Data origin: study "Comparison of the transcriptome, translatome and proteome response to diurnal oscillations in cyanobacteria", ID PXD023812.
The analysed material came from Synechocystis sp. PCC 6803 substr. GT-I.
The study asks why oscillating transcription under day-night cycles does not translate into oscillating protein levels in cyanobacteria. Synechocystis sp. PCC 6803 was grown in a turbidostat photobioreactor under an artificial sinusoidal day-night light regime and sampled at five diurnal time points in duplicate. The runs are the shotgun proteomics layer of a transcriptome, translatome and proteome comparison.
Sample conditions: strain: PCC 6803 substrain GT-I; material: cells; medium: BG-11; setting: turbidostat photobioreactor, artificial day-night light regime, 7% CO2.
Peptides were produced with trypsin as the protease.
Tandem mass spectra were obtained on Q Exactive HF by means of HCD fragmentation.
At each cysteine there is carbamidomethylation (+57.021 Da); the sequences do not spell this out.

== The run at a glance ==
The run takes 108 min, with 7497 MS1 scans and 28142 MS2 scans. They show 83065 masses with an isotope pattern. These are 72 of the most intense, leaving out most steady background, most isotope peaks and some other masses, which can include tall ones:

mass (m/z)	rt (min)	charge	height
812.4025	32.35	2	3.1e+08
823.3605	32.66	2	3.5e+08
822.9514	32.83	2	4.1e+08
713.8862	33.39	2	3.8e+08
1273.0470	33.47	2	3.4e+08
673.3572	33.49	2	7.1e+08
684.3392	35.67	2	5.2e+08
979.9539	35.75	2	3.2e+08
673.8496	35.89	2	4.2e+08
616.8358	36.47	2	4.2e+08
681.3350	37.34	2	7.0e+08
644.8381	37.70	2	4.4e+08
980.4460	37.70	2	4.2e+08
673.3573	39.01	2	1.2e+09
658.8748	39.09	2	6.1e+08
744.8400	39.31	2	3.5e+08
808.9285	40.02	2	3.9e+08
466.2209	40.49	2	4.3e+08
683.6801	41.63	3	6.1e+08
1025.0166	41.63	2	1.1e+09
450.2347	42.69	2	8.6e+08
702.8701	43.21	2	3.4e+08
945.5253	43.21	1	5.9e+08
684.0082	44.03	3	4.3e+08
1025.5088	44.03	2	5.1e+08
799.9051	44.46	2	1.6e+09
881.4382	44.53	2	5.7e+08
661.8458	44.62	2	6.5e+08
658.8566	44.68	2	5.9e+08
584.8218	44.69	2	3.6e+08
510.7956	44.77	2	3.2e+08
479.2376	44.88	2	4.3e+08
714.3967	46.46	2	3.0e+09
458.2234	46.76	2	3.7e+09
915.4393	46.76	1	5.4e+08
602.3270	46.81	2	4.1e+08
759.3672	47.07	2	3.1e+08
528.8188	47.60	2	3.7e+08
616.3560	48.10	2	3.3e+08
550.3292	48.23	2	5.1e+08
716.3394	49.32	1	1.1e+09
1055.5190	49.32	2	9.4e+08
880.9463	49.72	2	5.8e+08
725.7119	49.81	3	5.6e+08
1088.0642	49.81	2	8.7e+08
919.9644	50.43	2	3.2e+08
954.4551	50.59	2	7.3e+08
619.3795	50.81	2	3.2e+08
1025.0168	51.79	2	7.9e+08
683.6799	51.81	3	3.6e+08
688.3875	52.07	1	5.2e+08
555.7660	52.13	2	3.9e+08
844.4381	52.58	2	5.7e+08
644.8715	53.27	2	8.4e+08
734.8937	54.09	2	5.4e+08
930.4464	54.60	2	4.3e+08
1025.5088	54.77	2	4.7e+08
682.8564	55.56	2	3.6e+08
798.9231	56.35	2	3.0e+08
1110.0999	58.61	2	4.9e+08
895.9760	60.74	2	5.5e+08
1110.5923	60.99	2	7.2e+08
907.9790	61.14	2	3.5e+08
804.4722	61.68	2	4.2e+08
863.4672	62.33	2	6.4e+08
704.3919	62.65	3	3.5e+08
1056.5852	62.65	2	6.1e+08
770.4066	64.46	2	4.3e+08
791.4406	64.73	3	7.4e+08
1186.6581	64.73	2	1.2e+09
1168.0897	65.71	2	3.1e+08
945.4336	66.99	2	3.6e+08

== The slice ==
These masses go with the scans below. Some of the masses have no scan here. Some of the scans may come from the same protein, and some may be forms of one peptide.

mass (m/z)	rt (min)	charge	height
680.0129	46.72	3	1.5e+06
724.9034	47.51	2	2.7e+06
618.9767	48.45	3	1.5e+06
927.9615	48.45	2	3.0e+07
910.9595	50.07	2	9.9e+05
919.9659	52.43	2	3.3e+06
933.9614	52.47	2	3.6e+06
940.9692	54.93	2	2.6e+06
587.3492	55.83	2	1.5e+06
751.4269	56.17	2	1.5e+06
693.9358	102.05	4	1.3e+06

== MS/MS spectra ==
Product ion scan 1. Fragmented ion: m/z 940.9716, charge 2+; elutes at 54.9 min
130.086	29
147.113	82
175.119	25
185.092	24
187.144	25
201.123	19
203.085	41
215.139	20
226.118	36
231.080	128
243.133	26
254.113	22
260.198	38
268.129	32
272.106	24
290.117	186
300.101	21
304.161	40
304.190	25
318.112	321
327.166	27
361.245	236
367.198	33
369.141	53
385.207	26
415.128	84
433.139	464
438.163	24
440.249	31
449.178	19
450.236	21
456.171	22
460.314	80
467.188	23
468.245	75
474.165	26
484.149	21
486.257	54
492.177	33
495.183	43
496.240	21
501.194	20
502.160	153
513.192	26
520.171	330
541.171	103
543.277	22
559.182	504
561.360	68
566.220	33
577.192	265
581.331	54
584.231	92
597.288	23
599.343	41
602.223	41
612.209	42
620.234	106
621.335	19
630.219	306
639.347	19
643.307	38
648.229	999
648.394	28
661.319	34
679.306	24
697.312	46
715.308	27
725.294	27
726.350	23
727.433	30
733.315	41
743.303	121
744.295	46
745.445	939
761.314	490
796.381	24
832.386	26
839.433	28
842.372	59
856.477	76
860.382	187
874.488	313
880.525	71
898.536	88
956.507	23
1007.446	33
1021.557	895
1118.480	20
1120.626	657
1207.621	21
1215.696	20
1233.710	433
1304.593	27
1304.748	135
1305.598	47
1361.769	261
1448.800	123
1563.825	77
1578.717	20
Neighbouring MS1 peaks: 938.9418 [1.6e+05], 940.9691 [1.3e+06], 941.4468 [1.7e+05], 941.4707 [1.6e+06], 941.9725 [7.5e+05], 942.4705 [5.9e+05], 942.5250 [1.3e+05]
Peak assignments: 147.113 [y1 +K], 260.198 [y2 +I], 361.245 [y3 +T], 460.314 [y4 +V], 561.360 [y5 +T], 648.394 [y6 +S], 745.445 [y7 +P], 874.488 [y8 +E], 1021.557 [y9 +F], 1120.626 [y10 +V], 1233.710 [y11 +L], 1304.748 [y12 +A], 1361.769 [y13 +G], 1448.800 [y14 +S], 1563.825 [y15 +D], 231.080 [b2 +[Delta:H(2)C(2)]-M[Oxidation]G], 318.112 [b3 +S], 433.139 [b4 +D], 520.171 [b5 +S], 577.192 [b6 +G], 648.229 [b7 +A], 761.314 [b8 +L], 860.382 [b9 +V], 1007.446 [b10 +F], 130.086 [y1-17], 727.433 [y7-18], 856.477 [y8-18], 1215.696 [y11-18], 254.113 [b3-64], 300.101 [b3-18], 369.141 [b4-64], 415.128 [b4-18], 456.171 [b5-64], 502.160 [b5-18], 513.192 [b6-64], 559.182 [b6-18], 584.231 [b7-64], 630.219 [b7-18], 697.312 [b8-64], 743.303 [b8-18], 796.381 [b9-64], 842.372 [b9-18], 1118.480 [b11-18], 203.085 [a2], 290.117 [a3], 492.177 [a5], 620.234 [a7], 733.315 [a8], 832.386 [a9], 185.092 [PS internal], 187.144 [TI-28 internal], 201.123 [TV internal], 215.139 [TI internal], 385.207 [PSTV internal], 486.257 [PSTVT internal], 599.343 [PSTVTI internal]
Match: [Delta:H(2)C(2)]-M[Oxidation]GSDSGALVFEPSTVTIK
How sure: 70%

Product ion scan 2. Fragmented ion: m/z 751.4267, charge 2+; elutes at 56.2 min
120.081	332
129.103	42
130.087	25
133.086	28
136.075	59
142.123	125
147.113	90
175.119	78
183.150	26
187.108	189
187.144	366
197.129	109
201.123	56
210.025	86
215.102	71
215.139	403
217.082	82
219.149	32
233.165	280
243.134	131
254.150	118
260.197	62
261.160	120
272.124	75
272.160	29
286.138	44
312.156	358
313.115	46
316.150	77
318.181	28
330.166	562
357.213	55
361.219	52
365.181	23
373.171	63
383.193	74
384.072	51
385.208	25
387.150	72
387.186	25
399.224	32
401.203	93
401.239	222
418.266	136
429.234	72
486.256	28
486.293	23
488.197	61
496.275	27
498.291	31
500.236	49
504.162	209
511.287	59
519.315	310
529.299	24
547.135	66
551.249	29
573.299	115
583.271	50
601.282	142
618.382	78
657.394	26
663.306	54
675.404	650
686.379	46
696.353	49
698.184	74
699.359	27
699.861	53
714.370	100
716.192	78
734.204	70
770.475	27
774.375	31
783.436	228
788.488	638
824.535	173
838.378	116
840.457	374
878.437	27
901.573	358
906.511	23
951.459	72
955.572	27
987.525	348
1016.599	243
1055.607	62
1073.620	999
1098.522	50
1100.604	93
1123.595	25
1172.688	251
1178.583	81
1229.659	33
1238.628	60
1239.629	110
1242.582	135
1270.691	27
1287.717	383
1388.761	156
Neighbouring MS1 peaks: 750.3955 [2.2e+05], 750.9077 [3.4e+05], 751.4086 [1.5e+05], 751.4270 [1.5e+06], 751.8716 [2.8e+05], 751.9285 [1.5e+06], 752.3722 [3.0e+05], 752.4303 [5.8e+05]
Peak assignments: 147.113 [y1 +K], 260.197 [y2 +L], 418.266 [y4 +GT], 519.315 [y5 +T], 618.382 [y6 +V], 675.404 [y7 +G], 788.488 [y8 +L], 901.573 [y9 +I], 1016.599 [y10 +D], 1073.620 [y11 +G], 1172.688 [y12 +V], 1287.717 [y13 +D], 1388.761 [y14 +T], 215.139 [b2 +IT], 330.166 [b3 +D], 429.234 [b4 +V], 486.256 [b5 +G], 601.282 [b6 +D], 714.370 [b7 +I], 129.103 [y1-18], 130.087 [y1-17], 401.239 [y4-17], 657.394 [y7-18], 770.475 [y8-18], 1055.607 [y11-18], 1270.691 [y13-17], 197.129 [b2-18], 312.156 [b3-18], 583.271 [b6-18], 696.353 [b7-18], 1123.595 [b12-18], 187.144 [a2], 187.108 [DV-28 internal], 201.123 [VT internal], 215.102 [DV internal], 217.082 [TD internal], 254.150 [GTL-18 internal], 272.124 [DVG internal], 272.160 [GTL internal], 286.138 [GDI internal], 316.150 [TDV internal], 373.171 [TDVG internal], 385.208 [VGDI internal], 387.150 [DVGD internal], 399.224 [GDIL internal]
Match: ITDVGDILGVTGTLK
How sure: 99%

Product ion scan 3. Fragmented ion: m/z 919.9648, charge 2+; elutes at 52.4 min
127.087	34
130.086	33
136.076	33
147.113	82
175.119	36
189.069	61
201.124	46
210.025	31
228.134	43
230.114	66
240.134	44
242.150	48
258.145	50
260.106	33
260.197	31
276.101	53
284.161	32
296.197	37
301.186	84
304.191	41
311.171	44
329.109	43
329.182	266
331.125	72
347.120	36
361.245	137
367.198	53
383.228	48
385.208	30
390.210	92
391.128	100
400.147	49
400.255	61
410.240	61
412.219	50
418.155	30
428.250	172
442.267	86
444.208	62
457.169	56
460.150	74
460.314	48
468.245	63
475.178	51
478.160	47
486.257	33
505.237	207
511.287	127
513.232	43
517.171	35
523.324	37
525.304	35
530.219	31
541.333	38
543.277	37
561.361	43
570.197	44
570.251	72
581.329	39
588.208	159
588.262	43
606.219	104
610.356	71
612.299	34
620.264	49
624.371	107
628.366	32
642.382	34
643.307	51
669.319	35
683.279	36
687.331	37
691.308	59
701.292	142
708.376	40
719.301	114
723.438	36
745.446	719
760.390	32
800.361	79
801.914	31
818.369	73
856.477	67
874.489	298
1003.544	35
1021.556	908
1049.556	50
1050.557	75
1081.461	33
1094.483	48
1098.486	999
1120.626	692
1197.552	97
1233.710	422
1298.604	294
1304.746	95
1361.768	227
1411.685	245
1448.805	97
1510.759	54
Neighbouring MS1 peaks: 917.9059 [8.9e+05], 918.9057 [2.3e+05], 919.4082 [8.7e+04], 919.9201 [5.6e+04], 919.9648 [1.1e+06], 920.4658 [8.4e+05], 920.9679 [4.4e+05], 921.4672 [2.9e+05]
Peak assignments: 147.113 [y1 +K], 260.197 [y2 +I], 361.245 [y3 +T], 460.314 [y4 +V], 561.361 [y5 +T], 745.446 [y7 +PS], 874.489 [y8 +E], 1021.556 [y9 +F], 511.287 [y9^2], 1120.626 [y10 +V], 1233.710 [y11 +L], 1304.746 [y12 +A], 1361.768 [y13 +G], 1448.805 [y14 +S], 189.069 [b2 +MG], 276.101 [b3 +S], 391.128 [b4 +D], 478.160 [b5 +S], 606.219 [b7 +GA], 719.301 [b8 +L], 818.369 [b9 +V], 1094.483 [b11 +FE], 130.086 [y1-17], 856.477 [y8-18], 1003.544 [y9-18], 460.150 [b5-18], 517.171 [b6-18], 588.208 [b7-18], 701.292 [b8-18], 800.361 [b9-18], 691.308 [a8], 201.124 [TV internal], 242.150 [GAL internal], 329.182 [SGAL internal], 331.125 [DSGA internal], 347.120 [GSDS internal], 385.208 [PSTV internal], 486.257 [PSTVT internal]
Match: MGSDSGALVFEPSTVTIK
How sure: 99%

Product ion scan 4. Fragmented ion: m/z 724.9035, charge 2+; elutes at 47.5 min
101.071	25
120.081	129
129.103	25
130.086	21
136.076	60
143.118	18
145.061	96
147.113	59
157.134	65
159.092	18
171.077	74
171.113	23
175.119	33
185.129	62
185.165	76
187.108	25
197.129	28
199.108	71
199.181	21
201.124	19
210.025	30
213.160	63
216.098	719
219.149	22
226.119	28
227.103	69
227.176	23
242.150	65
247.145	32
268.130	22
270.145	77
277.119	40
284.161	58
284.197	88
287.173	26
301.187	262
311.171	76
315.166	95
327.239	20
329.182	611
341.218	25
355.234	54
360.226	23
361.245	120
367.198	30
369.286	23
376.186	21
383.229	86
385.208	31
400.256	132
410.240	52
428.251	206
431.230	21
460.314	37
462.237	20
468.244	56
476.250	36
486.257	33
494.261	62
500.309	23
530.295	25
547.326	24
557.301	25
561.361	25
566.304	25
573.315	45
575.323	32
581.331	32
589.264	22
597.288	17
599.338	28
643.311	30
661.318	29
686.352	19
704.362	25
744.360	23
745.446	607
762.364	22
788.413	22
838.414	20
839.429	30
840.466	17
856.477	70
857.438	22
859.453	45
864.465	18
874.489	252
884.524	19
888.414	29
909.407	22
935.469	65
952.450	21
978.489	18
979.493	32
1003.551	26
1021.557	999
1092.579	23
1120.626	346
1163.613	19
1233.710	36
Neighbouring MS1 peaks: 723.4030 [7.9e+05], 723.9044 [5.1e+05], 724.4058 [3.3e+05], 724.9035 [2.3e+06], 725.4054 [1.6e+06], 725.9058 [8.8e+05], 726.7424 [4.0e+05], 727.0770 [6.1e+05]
Relative to scan 3, the neutral mass is about 390.12 Da lighter. Shared peaks include that scan's y3, y4, y5, y7, y8, y9, y10 and y11. Shifted by that mass: that scan's b7 to 216.098 (b3 here), b8 to 329.182 (b4 here), b9 to 428.251 (b5 here), b11 to 704.362 (b7 here).
Peak assignments: 147.113 [y1 +K], 361.245 [y3 +TI], 460.314 [y4 +V], 561.361 [y5 +T], 745.446 [y7 +PS], 874.489 [y8 +E], 1021.557 [y9 +F], 1120.626 [y10 +V], 1233.710 [y11 +L], 145.061 [b2 +SG], 216.098 [b3 +A], 329.182 [b4 +L], 428.251 [b5 +V], 575.323 [b6 +F], 704.362 [b7 +E], 129.103 [y1-18], 130.086 [y1-17], 856.477 [y8-18], 1003.551 [y9-18], 311.171 [b4-18], 410.240 [b5-18], 686.352 [b7-18], 301.187 [a4], 400.256 [a5], 547.326 [a6], 157.134 [AL-28 internal], 185.129 [AL internal], 185.165 [LV-28 internal], 199.108 [EP-28 internal], 201.124 [TV internal], 213.160 [LV internal], 219.149 [VF-28 internal], 227.103 [EP internal], 242.150 [GAL internal], 247.145 [VF internal], 277.119 [FE internal], 284.197 [ALV internal], 341.218 [GALV internal], 360.226 [LVF internal], 376.186 [VFE internal], 385.208 [PSTV internal], 486.257 [PSTVT internal], 599.338 [PSTVTI internal], 120.081 [imm(F)]
Match: SGALVFEPSTVTIK
How sure: 99%

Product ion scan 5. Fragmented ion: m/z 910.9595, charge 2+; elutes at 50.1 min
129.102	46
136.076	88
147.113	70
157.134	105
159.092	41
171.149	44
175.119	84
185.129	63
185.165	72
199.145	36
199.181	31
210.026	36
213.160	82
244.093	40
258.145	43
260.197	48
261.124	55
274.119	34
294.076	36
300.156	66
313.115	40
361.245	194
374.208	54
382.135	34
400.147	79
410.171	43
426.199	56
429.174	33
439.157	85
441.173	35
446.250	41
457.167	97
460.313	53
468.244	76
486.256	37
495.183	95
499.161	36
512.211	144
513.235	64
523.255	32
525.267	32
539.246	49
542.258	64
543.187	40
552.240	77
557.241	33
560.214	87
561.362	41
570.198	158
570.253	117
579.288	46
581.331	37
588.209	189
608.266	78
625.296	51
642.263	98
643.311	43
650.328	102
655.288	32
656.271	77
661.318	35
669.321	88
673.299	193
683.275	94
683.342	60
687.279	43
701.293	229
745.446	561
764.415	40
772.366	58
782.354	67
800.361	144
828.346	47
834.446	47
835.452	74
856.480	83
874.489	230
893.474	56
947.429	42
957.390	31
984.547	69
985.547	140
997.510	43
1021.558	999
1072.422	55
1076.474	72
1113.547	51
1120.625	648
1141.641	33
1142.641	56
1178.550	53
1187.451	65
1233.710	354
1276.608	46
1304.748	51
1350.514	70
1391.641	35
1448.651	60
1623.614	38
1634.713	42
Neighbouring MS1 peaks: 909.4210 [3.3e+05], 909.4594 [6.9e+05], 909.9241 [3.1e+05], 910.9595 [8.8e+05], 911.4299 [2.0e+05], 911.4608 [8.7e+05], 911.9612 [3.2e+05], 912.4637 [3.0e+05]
Relative to scan 3, this peptide measures about 18.01 Da lighter. The peaks in common include that scan's y4, y5, y7, y8, y9, y10, y11 and y12. Shifted by that mass: scan 3's b7 to 588.209, b8 to 701.293, b9 to 800.361, b11 to 1076.474.
Peak assignments: 147.113 [y1 +K], 260.197 [y2 +I], 361.245 [y3 +T], 460.313 [y4 +V], 561.362 [y5 +T], 745.446 [y7 +PS], 874.489 [y8 +E], 1021.558 [y9 +F], 1120.625 [y10 +V], 1233.710 [y11 +L], 1304.748 [y12 +A], 588.209 [b7], 701.293 [b8 +L], 800.361 [b9 +V], 947.429 [b10 +F], 1076.474 [b11 +E], 129.102 [y1-18], 856.480 [y8-18], 499.161 [b6-18], 570.198 [b7-18], 782.354 [b9-18], 560.214 [a7], 673.299 [a8], 772.366 [a9], 157.134 [AL-28 internal], 185.129 [AL internal], 185.165 [LV-28 internal], 213.160 [LV internal], 313.115 [D[Dehydrated]SGA internal], 486.256 [PSTVT internal]
Match: MGSD[Dehydrated]SGALVFEPSTVTIK
How sure: 70%
Other contenders: MGS[Dehydrated]DSGALVFEPSTVTIK, probability 10%; MGSDS[Dehydrated]GALVFEPSTVTIK, probability 10%

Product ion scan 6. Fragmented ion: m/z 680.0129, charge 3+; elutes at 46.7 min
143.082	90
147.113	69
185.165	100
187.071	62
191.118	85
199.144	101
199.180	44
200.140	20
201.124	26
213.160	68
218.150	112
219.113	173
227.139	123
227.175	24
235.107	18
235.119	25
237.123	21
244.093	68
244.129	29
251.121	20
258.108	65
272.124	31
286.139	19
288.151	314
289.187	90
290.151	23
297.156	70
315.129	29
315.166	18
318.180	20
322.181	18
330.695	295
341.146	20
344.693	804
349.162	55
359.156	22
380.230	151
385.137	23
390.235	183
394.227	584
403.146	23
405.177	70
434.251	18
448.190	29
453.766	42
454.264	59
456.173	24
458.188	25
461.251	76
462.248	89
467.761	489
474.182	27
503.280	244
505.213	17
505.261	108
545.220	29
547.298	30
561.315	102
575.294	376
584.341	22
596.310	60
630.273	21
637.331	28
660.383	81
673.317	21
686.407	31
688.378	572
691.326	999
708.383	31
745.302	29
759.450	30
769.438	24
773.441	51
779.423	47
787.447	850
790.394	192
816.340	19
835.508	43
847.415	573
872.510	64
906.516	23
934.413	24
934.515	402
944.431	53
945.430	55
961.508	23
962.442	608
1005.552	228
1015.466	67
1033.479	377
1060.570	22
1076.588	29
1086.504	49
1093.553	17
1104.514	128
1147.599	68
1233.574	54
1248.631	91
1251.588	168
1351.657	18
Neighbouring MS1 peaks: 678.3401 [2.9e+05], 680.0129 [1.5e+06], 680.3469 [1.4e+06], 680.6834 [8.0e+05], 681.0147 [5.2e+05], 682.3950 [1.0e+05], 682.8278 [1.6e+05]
Peak assignments: 147.113 [y1 +K], 218.150 [y2 +A], 289.187 [y3 +A], 390.235 [y4 +T], 505.261 [y5 +D], 691.326 [y7 +DA], 790.394 [y8 +V], 847.415 [y9 +G], 962.442 [y10 +D], 1033.479 [y11 +A], 1104.514 [y12 +A], 1251.588 [y13 +F], 227.139 [b2 +[Delta:H(2)C(2)]-LS], 461.251 [b4 +PH], 575.294 [b5 +N], 288.151 [b5^2], 688.378 [b6 +I], 344.693 [b6^2], 787.447 [b7 +V], 394.227 [b7^2], 934.515 [b8 +F], 467.761 [b8^2], 1005.552 [b9 +A], 503.280 [b9^2], 1076.588 [b10 +A], 596.310 [b11^2 +D], 1248.631 [b12 +G], 200.140 [y2-18], 201.124 [y2-17], 244.129 [y5-18^2], 673.317 [y7-18], 944.431 [y10-18], 1015.466 [y11-18], 1086.504 [y12-18], 1233.574 [y13-18], 769.438 [b7-18], 199.144 [a2], 547.298 [a5], 660.383 [a6], 759.450 [a7], 906.516 [a8], 143.082 [AA internal], 185.165 [IV-28 internal], 187.071 [AD internal], 191.118 [FA-28 internal], 213.160 [IV internal], 219.113 [FA internal], 235.119 [PH internal], 244.093 [ADG internal], 258.108 [AAD internal], 272.124 [DGV internal], 286.139 [VDA internal], 290.151 [FAA internal], 315.129 [AADG internal], 318.180 [VFA internal], 349.162 [PHN internal], 359.156 [ADTA internal], 403.146 [DADT internal], 405.177 [FAAD internal], 462.248 [PHNI internal], 561.315 [PHNIV internal], 708.383 [PHNIVF internal], 945.430 [y10-18 iso1]
Match: [Delta:H(2)C(2)]-LSPHNIVFAADGVDADTAAK
How sure: 75%

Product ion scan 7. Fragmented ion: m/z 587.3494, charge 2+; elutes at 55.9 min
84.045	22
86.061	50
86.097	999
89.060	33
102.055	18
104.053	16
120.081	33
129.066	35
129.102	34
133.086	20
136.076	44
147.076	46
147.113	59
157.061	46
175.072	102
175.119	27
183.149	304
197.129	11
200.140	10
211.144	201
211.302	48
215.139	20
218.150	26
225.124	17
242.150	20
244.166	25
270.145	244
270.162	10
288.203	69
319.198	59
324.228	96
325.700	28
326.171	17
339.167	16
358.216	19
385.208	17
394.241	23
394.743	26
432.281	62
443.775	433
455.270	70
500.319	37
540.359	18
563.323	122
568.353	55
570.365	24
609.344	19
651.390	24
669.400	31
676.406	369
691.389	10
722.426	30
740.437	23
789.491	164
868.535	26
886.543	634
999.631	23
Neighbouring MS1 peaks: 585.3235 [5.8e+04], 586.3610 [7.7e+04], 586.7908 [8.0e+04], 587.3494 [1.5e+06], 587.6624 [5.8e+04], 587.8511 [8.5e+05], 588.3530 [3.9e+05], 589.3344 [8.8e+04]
Peak assignments: 147.113 [y1 +K], 218.150 [y2 +A], 319.198 [y3 +T], 432.281 [y4 +L], 563.323 [y5 +M], 676.406 [y6 +L], 789.491 [y7 +I], 886.543 [y8 +P], 443.775 [y8^2], 999.631 [y9 +L], 500.319 [y9^2], 175.072 [b2 +SS], 385.208 [b4 +LP], 129.102 [y1-18], 200.140 [y2-18], 868.535 [y8-18], 157.061 [b2-18], 270.145 [b3-18], 147.076 [a2], 183.149 [LP-28 internal], 197.129 [LT-18 internal], 211.144 [LP internal], 215.139 [LT internal], 324.228 [LPI internal], 358.216 [ILM internal], 455.270 [PILM internal], 568.353 [PILML internal], 669.400 [PILMLT internal], 86.097 [imm(L/I)], 104.053 [imm(M)]
Match: SSLPILMLTAK
How sure: 99%

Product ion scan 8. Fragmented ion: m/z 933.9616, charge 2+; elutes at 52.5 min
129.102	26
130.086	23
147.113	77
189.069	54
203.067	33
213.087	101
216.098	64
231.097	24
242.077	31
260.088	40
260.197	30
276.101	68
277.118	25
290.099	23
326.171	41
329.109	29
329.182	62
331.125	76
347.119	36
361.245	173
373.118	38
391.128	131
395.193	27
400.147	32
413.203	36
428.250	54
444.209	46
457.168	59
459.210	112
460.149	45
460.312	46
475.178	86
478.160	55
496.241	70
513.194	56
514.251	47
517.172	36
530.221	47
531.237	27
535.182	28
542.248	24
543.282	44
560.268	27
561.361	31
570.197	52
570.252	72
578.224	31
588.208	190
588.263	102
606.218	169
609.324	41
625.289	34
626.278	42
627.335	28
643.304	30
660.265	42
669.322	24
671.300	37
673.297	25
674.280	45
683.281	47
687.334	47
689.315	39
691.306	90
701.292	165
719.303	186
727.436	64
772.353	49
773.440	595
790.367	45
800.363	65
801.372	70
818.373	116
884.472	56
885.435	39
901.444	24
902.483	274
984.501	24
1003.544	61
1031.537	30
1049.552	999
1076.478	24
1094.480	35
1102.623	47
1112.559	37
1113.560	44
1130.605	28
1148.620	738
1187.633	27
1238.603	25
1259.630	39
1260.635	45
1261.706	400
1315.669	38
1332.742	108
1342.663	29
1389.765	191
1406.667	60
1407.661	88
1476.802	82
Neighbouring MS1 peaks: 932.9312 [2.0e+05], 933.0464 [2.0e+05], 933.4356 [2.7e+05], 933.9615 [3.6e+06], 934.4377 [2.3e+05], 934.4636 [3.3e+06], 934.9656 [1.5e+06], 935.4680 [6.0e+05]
Against scan 3, this peptide measures about 27.99 Da heavier. Recurring here: that scan's b8, b9, b11, y1, y2, y3, y4 and y5. Moved by the same mass: that scan's y7 to 773.440, y8 to 902.483, y9 to 1049.552, y10 to 1148.620, y11 to 1261.706.
Peak assignments: 147.113 [y1 +K], 260.197 [y2 +I], 361.245 [y3 +T], 460.312 [y4 +V], 561.361 [y5 +T], 773.440 [y7 +PS[Formyl]], 902.483 [y8 +E], 1049.552 [y9 +F], 1148.620 [y10 +V], 1261.706 [y11 +L], 1332.742 [y12 +A], 1389.765 [y13 +G], 1476.802 [y14 +S], 189.069 [b2 +MG], 276.101 [b3 +S], 391.128 [b4 +D], 478.160 [b5 +S], 535.182 [b6 +G], 606.218 [b7 +A], 719.303 [b8 +L], 818.373 [b9 +V], 1094.480 [b11 +FE], 129.102 [y1-18], 130.086 [y1-17], 884.472 [y8-18], 1031.537 [y9-18], 1130.605 [y10-18], 373.118 [b4-18], 460.149 [b5-18], 517.172 [b6-18], 588.208 [b7-18], 701.292 [b8-18], 800.363 [b9-18], 1076.478 [b11-18], 578.224 [a7], 691.306 [a8], 203.067 [SD internal], 213.087 [PS[Formyl] internal], 216.098 [SGA internal], 242.077 [GSD-18 internal], 260.088 [GSD internal], 277.118 [FE internal], 290.099 [SDS internal], 329.182 [SGAL internal], 331.125 [DSGA internal], 347.119 [GSDS internal], 413.203 [PS[Formyl]TV internal], 514.251 [PS[Formyl]TVT internal], 627.335 [PS[Formyl]TVTI internal]
Match: MGSDSGALVFEPS[Formyl]TVTIK
How sure: 85%

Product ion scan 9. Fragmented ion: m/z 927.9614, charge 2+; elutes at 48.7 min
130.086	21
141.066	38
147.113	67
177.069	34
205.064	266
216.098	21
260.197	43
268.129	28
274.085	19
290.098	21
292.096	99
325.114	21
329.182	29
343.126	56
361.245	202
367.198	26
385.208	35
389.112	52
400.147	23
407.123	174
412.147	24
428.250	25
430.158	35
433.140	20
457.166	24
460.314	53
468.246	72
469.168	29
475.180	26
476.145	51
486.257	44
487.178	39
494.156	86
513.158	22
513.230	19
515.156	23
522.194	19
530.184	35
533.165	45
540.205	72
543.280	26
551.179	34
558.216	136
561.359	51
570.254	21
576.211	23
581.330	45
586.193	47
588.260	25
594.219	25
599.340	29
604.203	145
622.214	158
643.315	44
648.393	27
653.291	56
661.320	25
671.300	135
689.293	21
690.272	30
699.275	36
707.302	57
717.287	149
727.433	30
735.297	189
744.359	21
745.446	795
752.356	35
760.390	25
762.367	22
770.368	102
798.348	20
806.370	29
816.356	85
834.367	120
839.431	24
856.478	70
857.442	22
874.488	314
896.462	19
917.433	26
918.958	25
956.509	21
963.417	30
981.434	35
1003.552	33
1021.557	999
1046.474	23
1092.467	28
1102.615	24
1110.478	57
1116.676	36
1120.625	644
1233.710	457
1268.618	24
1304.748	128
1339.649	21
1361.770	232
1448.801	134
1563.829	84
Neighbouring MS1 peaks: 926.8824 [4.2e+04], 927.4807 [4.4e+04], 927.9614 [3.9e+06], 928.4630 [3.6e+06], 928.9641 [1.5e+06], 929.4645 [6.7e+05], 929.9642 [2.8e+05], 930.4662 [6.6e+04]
Relative to scan 3, this peptide measures about 15.99 Da heavier. Recurring here: that scan's y7, y8, y9, y10, y11, y12, y13 and y14. Shifted by that mass: that scan's b2 to 205.064, b3 to 292.096, b4 to 407.123, b5 to 494.156, b7 to 622.214.
Peak assignments: 147.113 [y1 +K], 260.197 [y2 +I], 361.245 [y3 +T], 460.314 [y4 +V], 561.359 [y5 +T], 648.393 [y6 +S], 745.446 [y7 +P], 874.488 [y8 +E], 1021.557 [y9 +F], 1120.625 [y10 +V], 1233.710 [y11 +L], 1304.748 [y12 +A], 1361.770 [y13 +G], 1448.801 [y14 +S], 1563.829 [y15 +D], 205.064 [b2 +M[Oxidation]G], 292.096 [b3 +S], 407.123 [b4 +D], 494.156 [b5 +S], 551.179 [b6 +G], 622.214 [b7 +A], 735.297 [b8 +L], 834.367 [b9 +V], 981.434 [b10 +F], 1110.478 [b11 +E], 130.086 [y1-17], 727.433 [y7-18], 856.478 [y8-18], 1003.552 [y9-18], 1102.615 [y10-18], 141.066 [b2-64], 274.085 [b3-18], 343.126 [b4-64], 389.112 [b4-18], 430.158 [b5-64], 476.145 [b5-18], 487.178 [b6-64], 533.165 [b6-18], 558.216 [b7-64], 604.203 [b7-18], 671.300 [b8-64], 717.287 [b8-18], 770.368 [b9-64], 816.356 [b9-18], 917.433 [b10-64], 963.417 [b10-18], 1046.474 [b11-64], 1092.467 [b11-18], 177.069 [a2], 594.219 [a7], 707.302 [a8], 806.370 [a9], 918.958 [prec-18^2], 216.098 [SGA internal], 290.098 [SDS internal], 329.182 [SGAL internal], 385.208 [PSTV internal], 486.257 [PSTVT internal], 599.340 [PSTVTI internal]
Match: M[Oxidation]GSDSGALVFEPSTVTIK
How sure: 99%

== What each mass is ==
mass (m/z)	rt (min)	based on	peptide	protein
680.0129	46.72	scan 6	[Delta:H(2)C(2)]-LSPHNIVFAADGVDADTAAK (uncertain)	petE, if the peptide is right
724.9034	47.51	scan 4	SGALVFEPSTVTIK	petE
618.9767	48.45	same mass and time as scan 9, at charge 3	M[Oxidation]GSDSGALVFEPSTVTIK	petE
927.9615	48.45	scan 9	M[Oxidation]GSDSGALVFEPSTVTIK	petE
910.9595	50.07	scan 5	MGSD[Dehydrated]SGALVFEPSTVTIK (site uncertain)	petE
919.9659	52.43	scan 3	MGSDSGALVFEPSTVTIK	petE
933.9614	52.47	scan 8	MGSDSGALVFEPS[Formyl]TVTIK	petE
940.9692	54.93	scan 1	[Delta:H(2)C(2)]-M[Oxidation]GSDSGALVFEPSTVTIK (uncertain)	petE, if the peptide is right
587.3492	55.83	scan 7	SSLPILMLTAK	Two-component response regulator (Q6YRW4)
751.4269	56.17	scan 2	ITDVGDILGVTGTLK	lysS
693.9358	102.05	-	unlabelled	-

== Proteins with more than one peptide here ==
- Scans 3, 4, 5, 8 and 9: 2 peptides of Plastocyanin (petE, P21697). These scans cover residues 35-52 of its 126 residues. Scans 1 and 6 may belong here too.